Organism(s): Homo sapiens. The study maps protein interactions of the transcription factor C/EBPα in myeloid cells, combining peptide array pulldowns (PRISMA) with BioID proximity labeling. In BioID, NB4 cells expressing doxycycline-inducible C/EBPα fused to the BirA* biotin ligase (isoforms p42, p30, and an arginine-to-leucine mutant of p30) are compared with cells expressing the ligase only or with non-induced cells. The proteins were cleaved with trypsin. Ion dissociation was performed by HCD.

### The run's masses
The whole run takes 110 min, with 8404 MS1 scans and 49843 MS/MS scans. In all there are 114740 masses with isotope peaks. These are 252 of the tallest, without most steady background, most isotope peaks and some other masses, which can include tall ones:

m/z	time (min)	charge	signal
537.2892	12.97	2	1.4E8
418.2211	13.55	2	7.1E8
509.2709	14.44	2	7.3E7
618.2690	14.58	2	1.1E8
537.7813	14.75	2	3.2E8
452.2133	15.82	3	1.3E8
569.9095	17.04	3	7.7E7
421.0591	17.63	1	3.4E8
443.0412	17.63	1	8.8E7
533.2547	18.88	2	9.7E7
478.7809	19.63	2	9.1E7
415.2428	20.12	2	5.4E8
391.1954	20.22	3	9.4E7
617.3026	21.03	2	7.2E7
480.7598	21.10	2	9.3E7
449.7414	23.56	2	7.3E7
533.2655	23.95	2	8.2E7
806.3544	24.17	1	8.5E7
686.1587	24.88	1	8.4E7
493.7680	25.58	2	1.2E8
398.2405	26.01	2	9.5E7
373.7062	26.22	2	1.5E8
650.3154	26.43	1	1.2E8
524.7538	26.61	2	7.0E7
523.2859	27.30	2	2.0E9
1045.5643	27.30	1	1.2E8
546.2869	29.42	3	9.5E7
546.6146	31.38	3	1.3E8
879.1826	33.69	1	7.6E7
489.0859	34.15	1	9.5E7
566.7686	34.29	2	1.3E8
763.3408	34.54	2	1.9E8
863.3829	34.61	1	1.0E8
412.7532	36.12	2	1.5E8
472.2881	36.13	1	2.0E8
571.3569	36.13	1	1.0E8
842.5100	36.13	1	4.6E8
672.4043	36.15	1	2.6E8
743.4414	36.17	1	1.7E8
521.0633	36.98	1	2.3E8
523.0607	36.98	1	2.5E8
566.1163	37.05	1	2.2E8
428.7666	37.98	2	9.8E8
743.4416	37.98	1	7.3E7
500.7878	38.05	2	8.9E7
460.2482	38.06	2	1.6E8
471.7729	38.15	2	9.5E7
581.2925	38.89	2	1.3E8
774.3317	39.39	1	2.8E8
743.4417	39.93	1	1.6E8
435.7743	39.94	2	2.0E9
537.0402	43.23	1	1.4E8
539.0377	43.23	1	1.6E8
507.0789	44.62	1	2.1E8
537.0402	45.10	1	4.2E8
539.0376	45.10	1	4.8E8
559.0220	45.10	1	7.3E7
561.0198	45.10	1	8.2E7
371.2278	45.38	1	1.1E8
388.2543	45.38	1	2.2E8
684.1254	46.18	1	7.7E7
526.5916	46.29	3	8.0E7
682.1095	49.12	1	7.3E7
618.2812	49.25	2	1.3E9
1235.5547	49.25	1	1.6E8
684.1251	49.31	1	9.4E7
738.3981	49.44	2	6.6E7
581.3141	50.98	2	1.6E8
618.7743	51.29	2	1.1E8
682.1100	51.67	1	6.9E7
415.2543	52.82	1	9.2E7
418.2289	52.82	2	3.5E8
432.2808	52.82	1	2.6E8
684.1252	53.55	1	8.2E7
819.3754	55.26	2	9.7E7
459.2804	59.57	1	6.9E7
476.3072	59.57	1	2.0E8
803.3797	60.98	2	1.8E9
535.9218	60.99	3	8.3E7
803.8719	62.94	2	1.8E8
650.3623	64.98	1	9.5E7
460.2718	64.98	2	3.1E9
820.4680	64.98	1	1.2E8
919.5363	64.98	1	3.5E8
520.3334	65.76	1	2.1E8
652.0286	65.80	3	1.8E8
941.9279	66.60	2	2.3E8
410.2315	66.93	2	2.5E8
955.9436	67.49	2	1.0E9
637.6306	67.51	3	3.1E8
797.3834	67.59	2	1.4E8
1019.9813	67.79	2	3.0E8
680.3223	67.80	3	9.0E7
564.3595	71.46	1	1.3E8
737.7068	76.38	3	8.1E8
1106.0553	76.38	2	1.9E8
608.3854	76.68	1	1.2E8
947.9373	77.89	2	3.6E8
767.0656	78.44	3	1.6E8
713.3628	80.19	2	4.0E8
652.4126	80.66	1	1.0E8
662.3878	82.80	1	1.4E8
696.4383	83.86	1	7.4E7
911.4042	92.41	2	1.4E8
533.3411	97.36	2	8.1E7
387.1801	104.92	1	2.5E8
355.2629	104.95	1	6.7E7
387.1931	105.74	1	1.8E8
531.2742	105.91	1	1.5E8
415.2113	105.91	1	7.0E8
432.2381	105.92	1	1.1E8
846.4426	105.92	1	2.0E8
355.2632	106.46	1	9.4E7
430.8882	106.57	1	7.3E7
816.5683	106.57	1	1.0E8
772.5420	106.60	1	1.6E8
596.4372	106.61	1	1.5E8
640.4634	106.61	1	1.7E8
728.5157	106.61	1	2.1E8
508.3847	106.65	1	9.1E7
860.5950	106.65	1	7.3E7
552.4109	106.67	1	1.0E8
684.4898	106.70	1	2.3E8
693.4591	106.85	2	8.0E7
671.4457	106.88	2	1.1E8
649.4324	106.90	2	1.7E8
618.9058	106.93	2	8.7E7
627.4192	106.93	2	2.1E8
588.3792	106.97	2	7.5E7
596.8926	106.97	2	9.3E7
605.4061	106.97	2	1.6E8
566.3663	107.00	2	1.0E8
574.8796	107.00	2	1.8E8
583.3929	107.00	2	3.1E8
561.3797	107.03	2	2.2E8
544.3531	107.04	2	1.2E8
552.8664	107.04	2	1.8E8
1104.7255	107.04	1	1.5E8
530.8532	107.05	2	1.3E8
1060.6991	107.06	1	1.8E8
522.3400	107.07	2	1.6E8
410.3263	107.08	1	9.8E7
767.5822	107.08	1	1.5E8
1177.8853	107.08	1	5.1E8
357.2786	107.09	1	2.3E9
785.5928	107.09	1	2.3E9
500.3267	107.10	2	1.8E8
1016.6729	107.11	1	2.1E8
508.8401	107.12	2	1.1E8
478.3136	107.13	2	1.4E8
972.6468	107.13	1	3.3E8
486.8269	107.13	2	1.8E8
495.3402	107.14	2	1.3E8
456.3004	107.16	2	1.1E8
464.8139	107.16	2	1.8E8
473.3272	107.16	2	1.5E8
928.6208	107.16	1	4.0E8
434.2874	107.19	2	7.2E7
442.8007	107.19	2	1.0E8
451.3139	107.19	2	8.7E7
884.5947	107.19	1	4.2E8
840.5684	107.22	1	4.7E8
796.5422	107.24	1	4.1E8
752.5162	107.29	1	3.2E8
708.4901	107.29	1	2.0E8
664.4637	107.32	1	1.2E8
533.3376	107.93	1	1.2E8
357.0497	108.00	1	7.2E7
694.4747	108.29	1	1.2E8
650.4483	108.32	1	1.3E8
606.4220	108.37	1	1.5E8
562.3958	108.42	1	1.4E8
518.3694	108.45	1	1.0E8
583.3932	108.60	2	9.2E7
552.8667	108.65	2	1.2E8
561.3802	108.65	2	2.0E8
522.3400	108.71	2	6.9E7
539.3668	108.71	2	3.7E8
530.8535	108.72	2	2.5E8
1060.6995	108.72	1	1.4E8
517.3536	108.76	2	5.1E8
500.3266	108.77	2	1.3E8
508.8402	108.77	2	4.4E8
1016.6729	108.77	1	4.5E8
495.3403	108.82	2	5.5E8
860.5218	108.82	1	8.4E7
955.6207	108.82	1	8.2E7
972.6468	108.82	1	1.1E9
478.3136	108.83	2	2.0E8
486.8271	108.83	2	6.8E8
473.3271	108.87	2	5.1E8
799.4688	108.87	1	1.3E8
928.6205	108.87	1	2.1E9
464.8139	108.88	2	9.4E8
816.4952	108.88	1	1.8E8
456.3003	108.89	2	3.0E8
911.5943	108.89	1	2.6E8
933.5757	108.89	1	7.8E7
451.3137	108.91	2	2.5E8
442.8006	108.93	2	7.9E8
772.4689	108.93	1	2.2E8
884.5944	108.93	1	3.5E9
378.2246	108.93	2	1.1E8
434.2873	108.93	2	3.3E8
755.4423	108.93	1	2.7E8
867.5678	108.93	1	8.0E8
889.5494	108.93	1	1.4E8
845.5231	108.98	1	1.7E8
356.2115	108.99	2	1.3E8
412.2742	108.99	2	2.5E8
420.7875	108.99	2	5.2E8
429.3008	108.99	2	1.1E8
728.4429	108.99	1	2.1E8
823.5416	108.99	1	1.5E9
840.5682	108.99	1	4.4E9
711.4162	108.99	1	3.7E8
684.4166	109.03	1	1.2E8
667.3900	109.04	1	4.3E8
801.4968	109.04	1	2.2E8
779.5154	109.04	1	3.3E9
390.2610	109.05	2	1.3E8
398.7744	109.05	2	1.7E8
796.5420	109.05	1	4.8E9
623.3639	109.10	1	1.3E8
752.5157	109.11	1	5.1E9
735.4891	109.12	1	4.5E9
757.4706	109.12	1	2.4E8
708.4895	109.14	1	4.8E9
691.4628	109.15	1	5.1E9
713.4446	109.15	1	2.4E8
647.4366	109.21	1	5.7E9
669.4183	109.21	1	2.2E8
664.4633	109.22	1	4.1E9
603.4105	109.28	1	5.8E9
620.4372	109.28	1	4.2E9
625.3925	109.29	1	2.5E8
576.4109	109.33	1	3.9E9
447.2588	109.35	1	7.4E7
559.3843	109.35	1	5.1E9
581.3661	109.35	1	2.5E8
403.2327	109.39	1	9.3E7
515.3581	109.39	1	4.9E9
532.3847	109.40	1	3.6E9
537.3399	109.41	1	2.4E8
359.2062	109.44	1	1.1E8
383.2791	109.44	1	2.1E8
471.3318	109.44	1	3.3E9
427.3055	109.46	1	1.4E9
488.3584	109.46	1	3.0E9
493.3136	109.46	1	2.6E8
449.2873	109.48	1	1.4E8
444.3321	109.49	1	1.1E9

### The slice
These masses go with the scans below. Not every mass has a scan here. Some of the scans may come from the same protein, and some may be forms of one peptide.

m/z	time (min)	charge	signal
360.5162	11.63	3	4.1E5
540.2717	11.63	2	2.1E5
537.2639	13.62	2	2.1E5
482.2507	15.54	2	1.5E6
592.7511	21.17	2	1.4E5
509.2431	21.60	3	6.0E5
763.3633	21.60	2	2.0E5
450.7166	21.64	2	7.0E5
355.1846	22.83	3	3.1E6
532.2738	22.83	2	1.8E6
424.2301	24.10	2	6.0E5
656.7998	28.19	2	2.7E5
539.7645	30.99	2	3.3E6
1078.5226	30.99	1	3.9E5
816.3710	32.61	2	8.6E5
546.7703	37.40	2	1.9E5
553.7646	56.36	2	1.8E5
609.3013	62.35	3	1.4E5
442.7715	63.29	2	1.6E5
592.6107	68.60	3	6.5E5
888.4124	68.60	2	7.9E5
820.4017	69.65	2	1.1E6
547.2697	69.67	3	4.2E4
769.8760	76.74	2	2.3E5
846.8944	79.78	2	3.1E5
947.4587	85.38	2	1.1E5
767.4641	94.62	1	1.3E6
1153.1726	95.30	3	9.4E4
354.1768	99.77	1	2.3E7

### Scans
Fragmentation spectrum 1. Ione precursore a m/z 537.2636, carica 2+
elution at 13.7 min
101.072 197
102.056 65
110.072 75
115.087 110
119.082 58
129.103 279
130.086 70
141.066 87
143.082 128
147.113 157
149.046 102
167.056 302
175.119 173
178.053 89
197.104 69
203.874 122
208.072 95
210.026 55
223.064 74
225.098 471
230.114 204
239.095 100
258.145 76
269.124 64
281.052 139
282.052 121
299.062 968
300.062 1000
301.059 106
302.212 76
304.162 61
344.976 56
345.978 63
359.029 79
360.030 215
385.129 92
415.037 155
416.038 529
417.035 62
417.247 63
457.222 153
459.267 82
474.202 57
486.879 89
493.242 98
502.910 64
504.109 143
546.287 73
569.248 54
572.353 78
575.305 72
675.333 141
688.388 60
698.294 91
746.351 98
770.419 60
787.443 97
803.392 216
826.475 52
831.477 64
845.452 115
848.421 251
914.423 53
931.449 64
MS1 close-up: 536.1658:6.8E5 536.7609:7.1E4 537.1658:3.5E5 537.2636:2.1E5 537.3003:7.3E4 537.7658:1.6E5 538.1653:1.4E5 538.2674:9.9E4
Matches: {"AAQQEELER": "90%"}
From: Helicase ARIP4 (RAD54L2, Q9Y4B4)
Marked peaks: 175.119 y1; 304.162 y2; 417.247 y3; 546.287 y4; 675.333 y5; 803.392 y6; 931.449 y7; 143.082 b2; 914.423 y7-NH3; 457.222 y7-H2O++; 115.087 a2; 101.072 immonium Q; 102.056 immonium E
Likely also present: SHC(cam)IAEVEK/2 at m/z 536.76, with 147.113 y1; 225.098 b2; 385.129 b3; 569.248 b5; 575.305 y5; 688.388 y6; 698.294 b6; 848.421 y7

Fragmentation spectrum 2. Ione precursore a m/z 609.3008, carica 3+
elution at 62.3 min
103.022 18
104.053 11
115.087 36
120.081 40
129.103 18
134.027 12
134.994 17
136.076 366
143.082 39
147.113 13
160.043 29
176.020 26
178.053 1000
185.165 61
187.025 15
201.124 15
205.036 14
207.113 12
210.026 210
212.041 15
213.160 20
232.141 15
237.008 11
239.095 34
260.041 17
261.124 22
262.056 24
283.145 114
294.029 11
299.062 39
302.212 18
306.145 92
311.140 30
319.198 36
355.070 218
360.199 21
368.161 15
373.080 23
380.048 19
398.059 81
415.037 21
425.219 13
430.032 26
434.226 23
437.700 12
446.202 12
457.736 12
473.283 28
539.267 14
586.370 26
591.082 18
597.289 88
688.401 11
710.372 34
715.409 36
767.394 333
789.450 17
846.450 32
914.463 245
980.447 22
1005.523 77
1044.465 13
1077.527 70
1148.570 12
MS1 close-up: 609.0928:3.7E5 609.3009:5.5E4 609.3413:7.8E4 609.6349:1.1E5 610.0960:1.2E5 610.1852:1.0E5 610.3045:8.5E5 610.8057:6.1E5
Matches: {"QRYDGSTTAMEILQGR": "90%"}
From: WW domain-containing oxidoreductase (WWOX, Q9NZC7)
Marked peaks: 232.141 y2; 360.199 y3; 473.283 y4; 586.370 y5; 715.409 y6; 846.450 y7; 980.447 b9; 446.202 b8-H2O++; 104.053 immonium M; 136.076 immonium Y

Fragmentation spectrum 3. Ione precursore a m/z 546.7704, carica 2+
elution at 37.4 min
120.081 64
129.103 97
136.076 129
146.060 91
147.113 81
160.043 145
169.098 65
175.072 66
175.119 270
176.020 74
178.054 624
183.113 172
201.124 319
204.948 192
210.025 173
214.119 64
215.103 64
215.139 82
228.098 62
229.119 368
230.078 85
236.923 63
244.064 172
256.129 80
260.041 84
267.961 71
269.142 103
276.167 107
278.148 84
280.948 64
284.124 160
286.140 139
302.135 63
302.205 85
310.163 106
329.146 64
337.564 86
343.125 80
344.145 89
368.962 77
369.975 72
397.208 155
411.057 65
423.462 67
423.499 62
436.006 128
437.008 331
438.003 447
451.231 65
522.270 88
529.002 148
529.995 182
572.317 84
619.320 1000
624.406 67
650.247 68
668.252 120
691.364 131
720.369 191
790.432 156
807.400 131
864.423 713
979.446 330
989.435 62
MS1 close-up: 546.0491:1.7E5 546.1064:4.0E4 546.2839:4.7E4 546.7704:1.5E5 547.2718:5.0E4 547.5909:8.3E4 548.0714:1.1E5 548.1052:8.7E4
Matches: {"LDGSTPAFER": "99%"}
From: Helicase ARIP4 (RAD54L2, Q9Y4B4)
Marked peaks: 175.119 y1; 451.231 y3; 522.270 y4; 619.320 y5; 310.163 y5++; 720.369 y6; 807.400 y7; 864.423 y8; 979.446 y9; 229.119 b2; 286.140 b3; 201.124 a2; 120.081 immonium F

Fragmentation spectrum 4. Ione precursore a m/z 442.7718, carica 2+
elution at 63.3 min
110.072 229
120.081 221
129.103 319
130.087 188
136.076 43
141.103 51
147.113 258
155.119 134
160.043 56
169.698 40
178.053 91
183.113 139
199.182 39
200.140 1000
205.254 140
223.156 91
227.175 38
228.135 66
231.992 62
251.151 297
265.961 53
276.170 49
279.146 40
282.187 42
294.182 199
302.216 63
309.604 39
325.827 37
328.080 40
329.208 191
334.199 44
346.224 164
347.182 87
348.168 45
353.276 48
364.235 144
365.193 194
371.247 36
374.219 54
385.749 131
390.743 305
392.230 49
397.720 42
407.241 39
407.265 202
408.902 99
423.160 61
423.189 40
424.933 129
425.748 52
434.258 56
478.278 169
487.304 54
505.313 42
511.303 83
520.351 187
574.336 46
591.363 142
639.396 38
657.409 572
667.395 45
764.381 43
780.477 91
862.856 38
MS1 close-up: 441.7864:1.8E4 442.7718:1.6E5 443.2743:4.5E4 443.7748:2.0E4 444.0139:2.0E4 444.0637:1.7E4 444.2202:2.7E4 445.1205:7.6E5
Matches: {"LNHLLFK": "75%"}
Marked peaks: 147.113 y1; 294.182 y2; 407.265 y3; 520.351 y4; 657.409 y5; 329.208 y5++; 228.135 b2; 365.193 b3; 478.278 b4; 591.363 b5; 129.103 y1-H2O; 130.087 y1-NH3; 276.170 y2-H2O; 347.182 b3-H2O; 348.168 b3-NH3; 574.336 b5-NH3; 200.140 a2; 434.258 precursor-NH3++; 199.182 int LL-CO; 223.156 int HL-CO; 227.175 int LL; 251.151 int HL; 364.235 int HLL; 511.303 int HLLF; 110.072 immonium H; 120.081 immonium F

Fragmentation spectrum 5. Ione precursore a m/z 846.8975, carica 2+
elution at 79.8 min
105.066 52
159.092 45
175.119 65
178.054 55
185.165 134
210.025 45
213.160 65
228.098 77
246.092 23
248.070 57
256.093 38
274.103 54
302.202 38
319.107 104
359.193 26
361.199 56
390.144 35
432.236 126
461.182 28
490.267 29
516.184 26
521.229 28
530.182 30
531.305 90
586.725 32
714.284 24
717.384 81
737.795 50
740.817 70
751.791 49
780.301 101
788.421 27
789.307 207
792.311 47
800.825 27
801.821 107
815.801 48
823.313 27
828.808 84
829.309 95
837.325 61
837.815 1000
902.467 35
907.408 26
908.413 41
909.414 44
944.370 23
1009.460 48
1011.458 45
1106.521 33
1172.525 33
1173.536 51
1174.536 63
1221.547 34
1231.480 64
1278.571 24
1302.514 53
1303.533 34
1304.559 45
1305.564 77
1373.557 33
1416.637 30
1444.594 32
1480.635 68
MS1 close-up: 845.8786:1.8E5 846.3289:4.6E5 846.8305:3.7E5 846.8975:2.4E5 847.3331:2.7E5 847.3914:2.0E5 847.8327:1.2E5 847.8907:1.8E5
Matches: {"IVSDGN(deam)GM(ox)NAWVAWR": "99%"}
From: Lysozyme C (LYZ, P00698, Gallus gallus), a common contaminant
Marked peaks: 175.119 y1; 361.199 y2; 432.236 y3; 531.305 y4; 717.384 y5; 788.421 y6; 902.467 y7; 1106.521 y9; 1221.547 y10; 1278.571 y11; 1480.635 y13; 740.817 y13++; 213.160 b2; 1416.637 y13-CH4SO; 185.165 a2; 319.107 int GM(ox)N; 390.144 int GM(ox)NA; 159.092 immonium W

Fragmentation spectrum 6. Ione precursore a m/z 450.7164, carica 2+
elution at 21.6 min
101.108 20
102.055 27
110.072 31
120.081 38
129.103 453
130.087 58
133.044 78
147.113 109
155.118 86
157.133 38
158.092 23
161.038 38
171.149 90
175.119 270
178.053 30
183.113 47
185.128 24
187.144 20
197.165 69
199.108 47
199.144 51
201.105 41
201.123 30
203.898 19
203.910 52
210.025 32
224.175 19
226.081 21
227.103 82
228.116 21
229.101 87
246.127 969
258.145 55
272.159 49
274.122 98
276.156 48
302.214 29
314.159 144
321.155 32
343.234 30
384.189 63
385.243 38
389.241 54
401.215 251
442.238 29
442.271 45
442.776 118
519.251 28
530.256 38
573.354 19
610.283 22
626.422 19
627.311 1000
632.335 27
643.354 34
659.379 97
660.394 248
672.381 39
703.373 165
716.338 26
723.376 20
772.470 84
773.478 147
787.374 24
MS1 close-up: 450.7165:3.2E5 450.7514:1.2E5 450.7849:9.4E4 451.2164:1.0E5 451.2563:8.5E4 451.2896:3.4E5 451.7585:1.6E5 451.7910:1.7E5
Matches: {"C(cam)LPEPER": "98%"}
From: E3 ubiquitin-protein ligase TRIM33 (TRIM33, Q9UPN9)
Marked peaks: 175.119 y1; 401.215 y3; 530.256 y4; 627.311 y5; 314.159 y5++; 274.122 b2; 158.092 y1-NH3; 384.189 y3-NH3; 610.283 y5-NH3; 133.044 a1; 246.127 a2; 199.108 int PE-CO; 227.103 int PE; 102.055 immonium E

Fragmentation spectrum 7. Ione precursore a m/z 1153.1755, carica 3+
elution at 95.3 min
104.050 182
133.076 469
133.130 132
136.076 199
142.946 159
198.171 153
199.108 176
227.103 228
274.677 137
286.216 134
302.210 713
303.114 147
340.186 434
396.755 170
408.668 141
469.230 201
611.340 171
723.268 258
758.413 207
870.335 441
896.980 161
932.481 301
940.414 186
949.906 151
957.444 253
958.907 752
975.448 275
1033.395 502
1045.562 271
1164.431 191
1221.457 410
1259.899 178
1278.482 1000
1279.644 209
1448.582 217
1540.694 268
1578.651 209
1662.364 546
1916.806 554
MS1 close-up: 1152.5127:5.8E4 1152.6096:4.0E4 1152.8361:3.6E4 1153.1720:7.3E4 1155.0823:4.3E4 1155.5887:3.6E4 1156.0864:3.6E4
Matches: {"SMQQGAATTVYC(cam)AAVPELEGLGGMYFNNC(cam)C(cam)R picked at isotope +2": "90%"}
From: WW domain-containing oxidoreductase (WWOX, Q9NZC7)
Marked peaks: 723.268 y5; 870.335 y6; 1033.395 y7; 1164.431 y8; 1221.457 y9; 1278.482 y10; 1448.582 y12; 1916.806 y16; 958.907 y16++; 975.448 b10; 949.906 y16-H2O++; 957.444 b10-H2O; 199.108 int PE-CO; 227.103 int PE; 303.114 int C(cam)AA; 340.186 int PEL; 469.230 int PELE; 104.050 immonium M; 136.076 immonium Y

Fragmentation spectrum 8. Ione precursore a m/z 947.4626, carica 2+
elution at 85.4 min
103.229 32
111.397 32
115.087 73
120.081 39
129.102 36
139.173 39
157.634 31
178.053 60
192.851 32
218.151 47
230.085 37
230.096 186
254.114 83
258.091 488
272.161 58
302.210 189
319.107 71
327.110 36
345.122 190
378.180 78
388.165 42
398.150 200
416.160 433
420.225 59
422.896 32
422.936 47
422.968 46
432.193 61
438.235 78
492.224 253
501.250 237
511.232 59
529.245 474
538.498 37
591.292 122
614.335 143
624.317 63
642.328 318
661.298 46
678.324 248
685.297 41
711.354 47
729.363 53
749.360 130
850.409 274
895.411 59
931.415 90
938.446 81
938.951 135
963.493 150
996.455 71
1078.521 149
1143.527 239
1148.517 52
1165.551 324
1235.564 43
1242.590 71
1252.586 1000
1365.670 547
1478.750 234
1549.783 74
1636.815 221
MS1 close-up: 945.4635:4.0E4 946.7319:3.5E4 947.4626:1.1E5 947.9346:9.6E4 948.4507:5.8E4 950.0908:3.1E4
Matches: {"PC(cam)SALLSSDITASVNC(cam)AK": "90%"}
From: Lysozyme C (LYZ, P00698, Gallus gallus), a common contaminant
Marked peaks: 218.151 y2; 378.180 y3; 492.224 y4; 591.292 y5; 678.324 y6; 749.360 y7; 850.409 y8; 963.493 y9; 1078.521 y10; 1165.551 y11; 1252.586 y12; 1365.670 y13; 1478.750 y14; 1549.783 y15; 1636.815 y16; 258.091 b2; 345.122 b3; 416.160 b4; 529.245 b5; 642.328 b6; 729.363 b7; 931.415 b9; 129.102 y1-H2O; 661.298 y6-NH3; 1148.517 y11-NH3; 1235.564 y12-NH3; 327.110 b3-H2O; 398.150 b4-H2O; 511.232 b5-H2O; 624.317 b6-H2O; 711.354 b7-H2O; 230.096 a2; 388.165 a4; 501.250 a5; 614.335 a6; 938.446 precursor-H2O++; 938.951 precursor-NH3++; 272.161 int SAL; 319.107 int C(cam)SA; 432.193 int C(cam)SAL

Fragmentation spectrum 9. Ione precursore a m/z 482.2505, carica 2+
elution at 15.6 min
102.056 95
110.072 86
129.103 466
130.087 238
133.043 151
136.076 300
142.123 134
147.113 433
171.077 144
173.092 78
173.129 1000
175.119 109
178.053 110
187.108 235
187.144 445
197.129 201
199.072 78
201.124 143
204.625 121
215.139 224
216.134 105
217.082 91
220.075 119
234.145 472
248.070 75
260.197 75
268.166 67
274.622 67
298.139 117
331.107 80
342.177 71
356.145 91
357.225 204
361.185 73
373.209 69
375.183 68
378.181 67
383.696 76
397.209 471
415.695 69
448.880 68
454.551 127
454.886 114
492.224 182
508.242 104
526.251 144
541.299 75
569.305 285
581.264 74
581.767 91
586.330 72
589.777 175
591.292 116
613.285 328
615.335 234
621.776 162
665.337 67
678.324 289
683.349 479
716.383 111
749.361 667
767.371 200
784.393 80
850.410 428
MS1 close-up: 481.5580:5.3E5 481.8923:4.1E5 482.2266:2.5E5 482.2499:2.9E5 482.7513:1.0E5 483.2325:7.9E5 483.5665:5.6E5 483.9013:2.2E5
Compared with scan 8, the neutral mass is about 930.42 Da lighter. Shared peaks include scan 8's y3, y4, y5, y6, y7 and y8.
Matches: {"ITASVNC(cam)AK": "99%"}
From: Lysozyme C (LYZ, P00698, Gallus gallus), a common contaminant
Marked peaks: 147.113 y1; 378.181 y3; 492.224 y4; 591.292 y5; 678.324 y6; 749.361 y7; 375.183 y7++; 850.410 y8; 215.139 b2; 373.209 b4; 129.103 y1-H2O; 130.087 y1-NH3; 201.124 y2-NH3; 197.129 b2-H2O; 268.166 b3-H2O; 187.144 a2; 133.043 immonium C(cam)

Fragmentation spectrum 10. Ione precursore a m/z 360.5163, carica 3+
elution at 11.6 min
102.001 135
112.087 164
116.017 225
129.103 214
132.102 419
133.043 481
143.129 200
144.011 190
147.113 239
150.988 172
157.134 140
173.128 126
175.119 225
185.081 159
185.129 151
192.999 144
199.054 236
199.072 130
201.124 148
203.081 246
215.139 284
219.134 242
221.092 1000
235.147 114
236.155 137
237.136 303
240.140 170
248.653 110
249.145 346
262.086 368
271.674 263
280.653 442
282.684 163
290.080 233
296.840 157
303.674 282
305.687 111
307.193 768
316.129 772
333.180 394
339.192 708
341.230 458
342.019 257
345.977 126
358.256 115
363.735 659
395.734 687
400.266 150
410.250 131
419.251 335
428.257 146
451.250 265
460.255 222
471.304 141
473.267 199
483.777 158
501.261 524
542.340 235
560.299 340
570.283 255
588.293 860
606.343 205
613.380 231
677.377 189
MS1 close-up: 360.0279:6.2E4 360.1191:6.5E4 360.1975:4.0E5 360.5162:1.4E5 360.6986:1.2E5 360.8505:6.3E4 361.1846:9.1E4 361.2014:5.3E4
Matches: {"C(cam)ELAAAM(ox)K(me)R": "85%"}
From: Lysozyme C (LYZ, P00698, Gallus gallus), a common contaminant
Marked peaks: 175.119 y1; 606.343 y5; 303.674 y5++; 677.377 y6; 339.192 y6++; 395.734 y7++; 460.255 y8++; 290.080 b2; 400.266 y3-CH4SO; 471.304 y4-CH4SO; 542.340 y5-CH4SO; 271.674 y5-CH4SO++; 613.380 y6-CH4SO; 307.193 y6-CH4SO++; 363.735 y7-CH4SO++; 428.257 y8-CH4SO++; 451.250 y8-H2O++; 133.043 a1; 262.086 a2; 112.087 immonium R-NH3

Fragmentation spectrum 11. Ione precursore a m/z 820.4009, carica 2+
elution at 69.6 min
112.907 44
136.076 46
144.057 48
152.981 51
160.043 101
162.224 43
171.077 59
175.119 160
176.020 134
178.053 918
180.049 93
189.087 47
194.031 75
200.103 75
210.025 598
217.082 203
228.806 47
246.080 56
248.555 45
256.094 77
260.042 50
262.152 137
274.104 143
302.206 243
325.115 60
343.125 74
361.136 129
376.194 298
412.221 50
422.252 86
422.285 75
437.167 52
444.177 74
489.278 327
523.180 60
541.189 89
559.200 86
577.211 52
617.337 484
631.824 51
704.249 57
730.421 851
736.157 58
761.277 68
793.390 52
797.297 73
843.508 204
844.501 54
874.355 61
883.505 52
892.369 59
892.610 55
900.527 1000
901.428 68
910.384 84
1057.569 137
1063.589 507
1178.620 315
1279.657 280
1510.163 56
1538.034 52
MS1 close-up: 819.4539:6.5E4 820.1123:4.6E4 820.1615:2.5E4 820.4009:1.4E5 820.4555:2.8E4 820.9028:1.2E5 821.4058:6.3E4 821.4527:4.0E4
Matches: {"TDGSTDYGILQINSR": "99%"}
From: Lysozyme C (LYZ, P00698, Gallus gallus), a common contaminant
Marked peaks: 175.119 y1; 262.152 y2; 376.194 y3; 489.278 y4; 617.337 y5; 730.421 y6; 843.508 y7; 422.252 y7++; 900.527 y8; 1063.589 y9; 1178.620 y10; 1279.657 y11; 217.082 b2; 274.104 b3; 361.136 b4; 577.211 b6; 797.297 b8; 910.384 b9; 883.505 y8-NH3; 631.824 y11-NH3++; 256.094 b3-H2O; 343.125 b4-H2O; 444.177 b5-H2O; 559.200 b6-H2O; 892.369 b9-H2O; 189.087 a2; 437.167 int TDYG; 136.076 immonium Y

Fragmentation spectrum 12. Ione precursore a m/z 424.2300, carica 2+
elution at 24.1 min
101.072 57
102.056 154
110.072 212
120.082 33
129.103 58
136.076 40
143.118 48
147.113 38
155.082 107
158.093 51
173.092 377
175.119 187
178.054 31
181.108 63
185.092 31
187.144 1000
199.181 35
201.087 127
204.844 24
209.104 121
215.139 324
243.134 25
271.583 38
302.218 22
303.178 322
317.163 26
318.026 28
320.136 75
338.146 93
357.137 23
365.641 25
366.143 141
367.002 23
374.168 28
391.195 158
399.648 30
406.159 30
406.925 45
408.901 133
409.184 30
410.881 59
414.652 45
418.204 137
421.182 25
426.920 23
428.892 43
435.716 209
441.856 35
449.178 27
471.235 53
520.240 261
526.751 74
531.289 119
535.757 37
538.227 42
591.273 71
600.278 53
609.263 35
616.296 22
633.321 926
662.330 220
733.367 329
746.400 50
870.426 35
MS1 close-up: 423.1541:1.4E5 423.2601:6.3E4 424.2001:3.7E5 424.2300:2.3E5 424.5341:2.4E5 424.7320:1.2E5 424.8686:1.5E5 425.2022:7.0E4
Matches: {"TLLESER": "98%"}
From: Ribonuclease H2 subunit A (RNASEH2A, O75792) (or a close relative)
Marked peaks: 175.119 y1; 391.195 y3; 520.240 y4; 633.321 y5; 317.163 y5++; 746.400 y6; 215.139 b2; 158.093 y1-NH3; 374.168 y3-NH3; 616.296 y5-NH3; 187.144 a2; 243.134 int LE; 102.056 immonium E

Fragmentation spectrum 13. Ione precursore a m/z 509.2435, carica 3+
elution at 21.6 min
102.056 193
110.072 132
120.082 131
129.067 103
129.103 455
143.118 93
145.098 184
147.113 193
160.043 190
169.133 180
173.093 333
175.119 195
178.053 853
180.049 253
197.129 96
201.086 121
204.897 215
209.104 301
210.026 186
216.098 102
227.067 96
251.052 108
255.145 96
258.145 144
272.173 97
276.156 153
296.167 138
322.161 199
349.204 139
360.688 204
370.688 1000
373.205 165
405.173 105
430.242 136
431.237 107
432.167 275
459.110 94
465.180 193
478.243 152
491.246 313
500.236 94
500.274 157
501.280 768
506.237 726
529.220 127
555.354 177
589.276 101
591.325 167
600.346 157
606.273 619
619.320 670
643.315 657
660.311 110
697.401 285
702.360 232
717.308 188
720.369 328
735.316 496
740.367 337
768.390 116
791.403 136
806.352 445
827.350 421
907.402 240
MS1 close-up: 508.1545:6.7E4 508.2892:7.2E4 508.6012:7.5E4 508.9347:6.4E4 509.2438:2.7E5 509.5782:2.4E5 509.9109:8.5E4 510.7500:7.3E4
Matches: {"GRYEITAEDSQEK": "99%"}
From: Phosphorylated adapter RNA export protein (PHAX, Q9H814)
Marked peaks: 147.113 y1; 276.156 y2; 491.246 y4; 606.273 y5; 735.316 y6; 806.352 y7; 907.402 y8; 506.237 b4; 619.320 b5; 720.369 b6; 360.688 b6++; 791.403 b7; 129.103 y1-H2O; 258.145 y2-H2O; 717.308 y6-H2O; 702.360 b6-H2O; 478.243 a4; 591.325 a5; 102.056 immonium E
Likely also present: C(cam)RDPPSNPVAASPR/3 at m/z 508.58, with 175.119 y1; 272.173 y2; 430.242 y4; 432.167 b3; 501.280 y5; 529.220 b4; 600.346 y6; 697.401 y7; 827.350 b7

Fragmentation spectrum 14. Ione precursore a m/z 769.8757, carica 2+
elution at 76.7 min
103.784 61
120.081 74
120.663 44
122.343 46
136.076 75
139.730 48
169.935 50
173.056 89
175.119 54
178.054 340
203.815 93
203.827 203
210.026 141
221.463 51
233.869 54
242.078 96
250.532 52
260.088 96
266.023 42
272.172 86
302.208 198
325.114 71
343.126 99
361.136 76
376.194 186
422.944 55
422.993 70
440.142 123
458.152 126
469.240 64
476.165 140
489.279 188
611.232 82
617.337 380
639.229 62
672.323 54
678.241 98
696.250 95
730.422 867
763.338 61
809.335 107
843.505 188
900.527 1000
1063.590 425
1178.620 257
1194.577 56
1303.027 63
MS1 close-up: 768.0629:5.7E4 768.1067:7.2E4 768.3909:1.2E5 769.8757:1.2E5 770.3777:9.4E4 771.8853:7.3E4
Compared with scan 11, this peptide measures about 101.05 Da lighter. The peaks in common include that scan's y3, y4, y5, y6, y7, y8, y9 and y10. Shifted by that mass: that scan's b3 to 173.056 (b2 here), b4 to 260.088 (b3 here), b6 to 476.165 (b5 here), b8 to 696.250 (b7 here), b9 to 809.335 (b8 here).
Matches: {"DGSTDYGILQINSR": "99%"}
From: Lysozyme C (LYZ, P00698, Gallus gallus), a common contaminant
Marked peaks: 175.119 y1; 376.194 y3; 489.279 y4; 617.337 y5; 730.422 y6; 843.505 y7; 900.527 y8; 1063.590 y9; 1178.620 y10; 173.056 b2; 260.088 b3; 361.136 b4; 476.165 b5; 639.229 b6; 696.250 b7; 809.335 b8; 242.078 b3-H2O; 343.126 b4-H2O; 458.152 b5-H2O; 678.241 b7-H2O; 611.232 a6; 136.076 immonium Y

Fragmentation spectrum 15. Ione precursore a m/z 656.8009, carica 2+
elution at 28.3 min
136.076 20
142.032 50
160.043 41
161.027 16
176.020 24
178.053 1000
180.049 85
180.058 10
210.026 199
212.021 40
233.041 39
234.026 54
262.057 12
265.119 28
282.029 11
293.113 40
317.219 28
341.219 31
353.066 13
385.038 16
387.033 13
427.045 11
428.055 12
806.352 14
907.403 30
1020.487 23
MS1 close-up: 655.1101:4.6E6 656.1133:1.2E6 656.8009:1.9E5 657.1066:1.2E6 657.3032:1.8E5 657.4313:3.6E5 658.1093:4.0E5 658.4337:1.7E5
Relative to scan 13, this peptide measures about 213.12 Da lighter. Shared peaks include that scan's y7 and y8. Shifted by that mass: that scan's b4 to 293.113 (b2 here).
Matches: {"YEITAEDSQEK": "90%"}
From: Phosphorylated adapter RNA export protein (PHAX, Q9H814)
Marked peaks: 806.352 y7; 907.403 y8; 1020.487 y9; 293.113 b2; 265.119 a2; 136.076 immonium Y

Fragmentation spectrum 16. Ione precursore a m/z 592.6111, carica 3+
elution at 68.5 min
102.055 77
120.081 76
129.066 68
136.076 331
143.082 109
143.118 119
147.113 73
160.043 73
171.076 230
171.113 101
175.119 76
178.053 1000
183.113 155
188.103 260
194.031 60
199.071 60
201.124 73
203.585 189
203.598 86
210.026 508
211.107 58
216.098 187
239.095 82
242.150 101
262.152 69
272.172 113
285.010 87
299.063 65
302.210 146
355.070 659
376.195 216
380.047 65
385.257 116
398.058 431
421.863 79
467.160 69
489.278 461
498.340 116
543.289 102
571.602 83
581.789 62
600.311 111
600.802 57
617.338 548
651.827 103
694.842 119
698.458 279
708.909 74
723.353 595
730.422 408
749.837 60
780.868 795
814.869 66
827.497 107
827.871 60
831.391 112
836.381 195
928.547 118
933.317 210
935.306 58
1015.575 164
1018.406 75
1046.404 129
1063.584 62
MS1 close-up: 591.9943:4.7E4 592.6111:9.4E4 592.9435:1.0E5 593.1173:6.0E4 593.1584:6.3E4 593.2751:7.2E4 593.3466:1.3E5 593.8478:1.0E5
Relative to scan 11, this peptide measures about 136.02 Da heavier. Shared peaks include that scan's y1, y2, y3, y4, y5, y6 and y9. Shifted by that mass: scan 11's b8 to 933.317 (b9 here), b9 to 1046.404 (b10 here).
Matches: {"NTDGSTDYGILQINSR with a sodium ion in place of a proton (+21.982 Da); the site is not settled": "90%"}
From: Lysozyme C (LYZ, P00698, Gallus gallus), a common contaminant
Marked peaks: 175.119 y1; 262.152 y2; 376.195 y3; 489.278 y4; 617.338 y5; 730.422 y6; 1063.584 y9; 600.802 y10++; 694.842 y12++; 723.353 y13++; 780.868 y14++; 831.391 y15++; 216.098 b2; 933.317 b9; 1046.404 b10; 600.311 y5-NH3; 199.071 b2-NH3; 188.103 a2; 1018.406 a10; 143.118 int GI-CO; 171.113 int GI; 242.150 int LQ; 136.076 immonium Y

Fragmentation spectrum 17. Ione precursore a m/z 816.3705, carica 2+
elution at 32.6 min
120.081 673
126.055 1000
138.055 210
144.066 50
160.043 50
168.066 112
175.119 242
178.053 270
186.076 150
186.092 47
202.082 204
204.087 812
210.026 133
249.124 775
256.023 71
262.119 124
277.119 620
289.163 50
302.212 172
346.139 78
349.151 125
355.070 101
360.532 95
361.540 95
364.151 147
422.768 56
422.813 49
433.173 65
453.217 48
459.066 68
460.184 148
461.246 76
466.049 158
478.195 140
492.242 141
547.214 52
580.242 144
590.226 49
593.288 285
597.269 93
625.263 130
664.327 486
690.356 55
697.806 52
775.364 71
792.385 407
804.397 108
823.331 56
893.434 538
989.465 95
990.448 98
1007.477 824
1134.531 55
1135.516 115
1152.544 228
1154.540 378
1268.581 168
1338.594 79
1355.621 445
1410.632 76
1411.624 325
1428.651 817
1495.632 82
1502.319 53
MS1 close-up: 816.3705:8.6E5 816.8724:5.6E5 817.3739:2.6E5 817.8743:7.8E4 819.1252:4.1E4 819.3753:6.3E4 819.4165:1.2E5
Matches: {"FESNFNTQATNR, carrying O-linked sugar of composition HexNAc1 (+203.079 Da) at an undetermined site": "90%"}
From: Lysozyme C (LYZ, P00698, Gallus gallus), a common contaminant
Marked peaks: 175.119 y1; 289.163 y2; 461.246 y4; 690.356 y6; 804.397 y7; 1152.544 y10; 277.119 b2; 364.151 b3; 478.195 b4; 625.263 b5; 1134.531 y10-H2O; 1135.516 y10-NH3; 346.139 b3-H2O; 460.184 b4-H2O; 823.331 b7-NH3; 249.124 a2; 597.269 a5; 138.055 oxonium HexNAc fragment; 144.066 oxonium HexNAc fragment; 168.066 oxonium HexNAc-2H2O; 186.076 oxonium HexNAc-H2O; 204.087 oxonium HexNAc; 1428.651 Y0; 202.082 int SN; 262.119 int NF; 349.151 int SNF; 120.081 immonium F

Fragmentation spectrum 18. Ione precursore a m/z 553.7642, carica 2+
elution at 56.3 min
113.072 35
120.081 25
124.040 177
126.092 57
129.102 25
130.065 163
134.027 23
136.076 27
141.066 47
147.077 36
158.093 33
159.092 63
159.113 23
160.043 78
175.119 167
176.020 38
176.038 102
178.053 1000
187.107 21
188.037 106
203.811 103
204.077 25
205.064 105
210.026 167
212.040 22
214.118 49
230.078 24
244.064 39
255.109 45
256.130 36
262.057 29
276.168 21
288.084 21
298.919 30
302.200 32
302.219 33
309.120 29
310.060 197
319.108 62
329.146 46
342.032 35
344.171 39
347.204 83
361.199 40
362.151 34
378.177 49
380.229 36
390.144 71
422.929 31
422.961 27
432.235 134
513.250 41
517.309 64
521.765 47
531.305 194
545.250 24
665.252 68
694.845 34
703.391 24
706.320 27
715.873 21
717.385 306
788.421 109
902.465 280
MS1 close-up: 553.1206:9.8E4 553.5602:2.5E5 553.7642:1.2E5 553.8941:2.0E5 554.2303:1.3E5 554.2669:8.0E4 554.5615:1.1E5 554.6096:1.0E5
Against scan 5, this peptide measures about 586.27 Da lighter. The peaks in common include scan 5's y1, y2, y3, y4, y5, y6 and y7.
Matches: {"GM(ox)NAWVAWR": "99%"}
From: Lysozyme C (LYZ, P00698, Gallus gallus), a common contaminant
Marked peaks: 175.119 y1; 361.199 y2; 432.235 y3; 531.305 y4; 717.385 y5; 788.421 y6; 902.465 y7; 205.064 b2; 319.108 b3; 390.144 b4; 158.093 y1-NH3; 344.171 y2-NH3; 141.066 b2-CH4SO; 255.109 b3-CH4SO; 362.151 a4; 521.765 precursor-CH4SO++; 545.250 precursor-NH3++; 159.092 immonium W

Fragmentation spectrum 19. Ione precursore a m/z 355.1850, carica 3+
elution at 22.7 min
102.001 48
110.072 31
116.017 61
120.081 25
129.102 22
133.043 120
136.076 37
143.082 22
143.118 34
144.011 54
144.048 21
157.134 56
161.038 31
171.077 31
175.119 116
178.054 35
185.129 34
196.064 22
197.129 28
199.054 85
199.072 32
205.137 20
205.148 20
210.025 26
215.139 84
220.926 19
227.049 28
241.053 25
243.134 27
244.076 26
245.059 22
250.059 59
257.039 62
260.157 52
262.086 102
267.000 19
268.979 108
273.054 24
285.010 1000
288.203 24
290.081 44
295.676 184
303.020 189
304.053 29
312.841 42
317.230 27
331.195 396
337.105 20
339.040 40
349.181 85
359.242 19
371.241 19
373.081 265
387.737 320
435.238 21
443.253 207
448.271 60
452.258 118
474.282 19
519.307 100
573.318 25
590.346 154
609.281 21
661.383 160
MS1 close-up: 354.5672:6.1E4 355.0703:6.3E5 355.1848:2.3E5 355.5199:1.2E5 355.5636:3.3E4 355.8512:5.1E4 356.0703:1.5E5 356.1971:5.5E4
Compared with scan 10, the neutral mass is about 15.99 Da lighter. The peaks in common include that scan's b2 and y1. Shifted by that mass, divided by the ion's charge: that scan's y5 to 590.346, y5++ to 295.676, y6 to 661.383, y6++ to 331.195, y7++ to 387.737.
Matches: {"C(cam)ELAAAMK(me)R": "90%"}
From: Lysozyme C (LYZ, P00698, Gallus gallus), a common contaminant
Marked peaks: 175.119 y1; 317.230 y2; 448.271 y3; 519.307 y4; 260.157 y4++; 590.346 y5; 295.676 y5++; 661.383 y6; 331.195 y6++; 387.737 y7++; 452.258 y8++; 290.081 b2; 573.318 y5-NH3; 443.253 y8-H2O++; 133.043 a1; 262.086 a2; 349.181 precursor-H2O+++; 143.082 int AA; 157.134 int LA-CO; 185.129 int LA; 215.139 int EL-CO; 243.134 int EL

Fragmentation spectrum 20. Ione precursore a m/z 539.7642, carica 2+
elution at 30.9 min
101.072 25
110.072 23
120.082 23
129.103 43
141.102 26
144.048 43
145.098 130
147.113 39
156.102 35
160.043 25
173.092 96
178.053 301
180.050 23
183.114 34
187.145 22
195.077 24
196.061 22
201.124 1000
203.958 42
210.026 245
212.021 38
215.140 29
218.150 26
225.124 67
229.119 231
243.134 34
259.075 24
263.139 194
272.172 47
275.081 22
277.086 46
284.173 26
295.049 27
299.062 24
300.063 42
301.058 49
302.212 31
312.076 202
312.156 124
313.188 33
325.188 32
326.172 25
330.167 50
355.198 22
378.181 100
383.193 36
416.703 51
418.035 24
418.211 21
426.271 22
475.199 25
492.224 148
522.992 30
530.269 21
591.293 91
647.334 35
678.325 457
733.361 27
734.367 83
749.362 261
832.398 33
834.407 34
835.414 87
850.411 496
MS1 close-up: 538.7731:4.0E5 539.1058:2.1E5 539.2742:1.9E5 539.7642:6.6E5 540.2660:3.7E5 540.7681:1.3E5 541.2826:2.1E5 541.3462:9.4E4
Relative to scan 9, this peptide measures about 115.03 Da heavier. Shared peaks include that scan's y1, y3, y4, y5, y6, y7 and y8. Moved by the same mass: scan 9's b2 to 330.167 (b3 here).
Matches: {"DITASVNC(cam)AK": "99%"}
From: Lysozyme C (LYZ, P00698, Gallus gallus), a common contaminant
Marked peaks: 147.113 y1; 218.150 y2; 378.181 y3; 492.224 y4; 591.293 y5; 678.325 y6; 749.362 y7; 850.411 y8; 229.119 b2; 330.167 b3; 129.103 y1-H2O; 475.199 y4-NH3; 832.398 y8-H2O; 416.703 y8-H2O++; 312.156 b3-H2O; 383.193 b4-H2O; 201.124 a2; 145.098 int TA-CO; 173.092 int TA; 187.145 int IT-CO; 215.140 int IT; 275.081 int NC(cam)

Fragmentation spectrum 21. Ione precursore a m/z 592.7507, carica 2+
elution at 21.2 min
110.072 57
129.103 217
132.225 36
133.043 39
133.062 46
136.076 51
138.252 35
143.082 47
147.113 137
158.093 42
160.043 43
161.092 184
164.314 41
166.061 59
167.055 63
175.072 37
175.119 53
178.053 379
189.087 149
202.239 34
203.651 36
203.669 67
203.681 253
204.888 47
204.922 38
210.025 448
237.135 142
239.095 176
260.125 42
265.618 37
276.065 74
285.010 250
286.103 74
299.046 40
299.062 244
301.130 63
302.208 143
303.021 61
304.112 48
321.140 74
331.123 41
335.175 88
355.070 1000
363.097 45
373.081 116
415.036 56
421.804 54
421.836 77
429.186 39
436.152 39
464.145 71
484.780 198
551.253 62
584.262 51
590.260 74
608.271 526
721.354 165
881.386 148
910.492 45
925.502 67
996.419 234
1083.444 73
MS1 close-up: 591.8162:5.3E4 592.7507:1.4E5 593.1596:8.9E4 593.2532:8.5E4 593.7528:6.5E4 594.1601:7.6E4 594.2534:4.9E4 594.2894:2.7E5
Matches: {"TSDC(cam)IGSEGMK": "99%"}
From: AT-rich interactive domain-containing protein 4A (ARID4A, P29374)
Marked peaks: 147.113 y1; 335.175 y3; 551.253 y5; 608.271 y6; 721.354 y7; 881.386 y8; 996.419 y9; 1083.444 y10; 189.087 b2; 304.112 b3; 464.145 b4; 129.103 y1-H2O; 590.260 y6-H2O; 286.103 b3-H2O; 161.092 a2; 436.152 a4; 331.123 int GSEG; 363.097 int SDC(cam); 133.043 immonium C(cam)

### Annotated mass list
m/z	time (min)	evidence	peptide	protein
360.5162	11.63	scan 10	C(cam)ELAAAM(ox)K(me)R	LYZ of Gallus gallus, a contaminant
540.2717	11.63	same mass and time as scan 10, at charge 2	C(cam)ELAAAM(ox)K(me)R	LYZ of Gallus gallus, a contaminant
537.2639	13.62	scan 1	AAQQEELER	RAD54L2
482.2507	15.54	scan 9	ITASVNC(cam)AK	LYZ of Gallus gallus, a contaminant
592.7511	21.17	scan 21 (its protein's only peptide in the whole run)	TSDC(cam)IGSEGMK	ARID4A (rests on one peptide)
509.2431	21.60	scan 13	GRYEITAEDSQEK	PHAX
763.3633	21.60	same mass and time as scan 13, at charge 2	GRYEITAEDSQEK	PHAX
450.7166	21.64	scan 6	C(cam)LPEPER	TRIM33
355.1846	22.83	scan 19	C(cam)ELAAAMK(me)R	LYZ of Gallus gallus, a contaminant
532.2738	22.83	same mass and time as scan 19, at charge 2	C(cam)ELAAAMK(me)R	LYZ of Gallus gallus, a contaminant
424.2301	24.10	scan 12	TLLESER	RNASEH2A (or a close relative)
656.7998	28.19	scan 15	YEITAEDSQEK	PHAX
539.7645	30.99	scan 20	DITASVNC(cam)AK	LYZ of Gallus gallus, a contaminant
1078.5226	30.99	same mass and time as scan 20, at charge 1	DITASVNC(cam)AK	LYZ of Gallus gallus, a contaminant
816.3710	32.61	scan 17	FESNFNTQATNR with O-linked sugar of composition HexNAc1 (+203.079 Da) (unlocalised)	LYZ of Gallus gallus, a contaminant
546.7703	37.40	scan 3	LDGSTPAFER	RAD54L2
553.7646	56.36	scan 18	GM(ox)NAWVAWR	LYZ of Gallus gallus, a contaminant
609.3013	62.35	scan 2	QRYDGSTTAMEILQGR	WWOX
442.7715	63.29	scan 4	LNHLLFK (uncertain)	-
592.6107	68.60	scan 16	NTDGSTDYGILQINSR plus a sodium ion in place of a proton (+21.982 Da), site not determined	LYZ of Gallus gallus, a contaminant
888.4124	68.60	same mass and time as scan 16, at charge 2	NTDGSTDYGILQINSR, carrying a sodium ion in place of a proton (+21.982 Da) at an undetermined site	LYZ of Gallus gallus, a contaminant
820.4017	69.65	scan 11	TDGSTDYGILQINSR	LYZ of Gallus gallus, a contaminant
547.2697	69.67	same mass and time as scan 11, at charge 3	TDGSTDYGILQINSR	LYZ of Gallus gallus, a contaminant
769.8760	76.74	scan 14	DGSTDYGILQINSR	LYZ of Gallus gallus, a contaminant
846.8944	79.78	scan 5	IVSDGN(deam)GM(ox)NAWVAWR	LYZ of Gallus gallus, a contaminant
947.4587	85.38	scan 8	PC(cam)SALLSSDITASVNC(cam)AK	LYZ of Gallus gallus, a contaminant
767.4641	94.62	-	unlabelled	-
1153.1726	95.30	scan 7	SMQQGAATTVYC(cam)AAVPELEGLGGMYFNNC(cam)C(cam)R picked at isotope +2	WWOX
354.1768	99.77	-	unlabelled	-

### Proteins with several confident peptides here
- Scans 1 and 3: 2 peptides of Helicase ARIP4 (RAD54L2, Q9Y4B4). These scans cover residues 128-136 and 785-794 of its 1467 residues.
- Scans 2 and 7: 2 peptides of WW domain-containing oxidoreductase (WWOX, Q9NZC7). These scans cover residues 105-120 and 351-381 of its 414 residues.
- Scans 5, 8, 9, 10, 11, 14, 16, 17, 18, 19 and 20: 10 peptides of Lysozyme C (LYZ, P00698, Gallus gallus), a common contaminant. These scans cover residues 24-32, 52-79, 97-114 and 116-130 of its 147 residues.
- Scans 13 and 15: 2 peptides of Phosphorylated adapter RNA export protein (PHAX, Q9H814). These scans cover residues 217-229 of its 394 residues.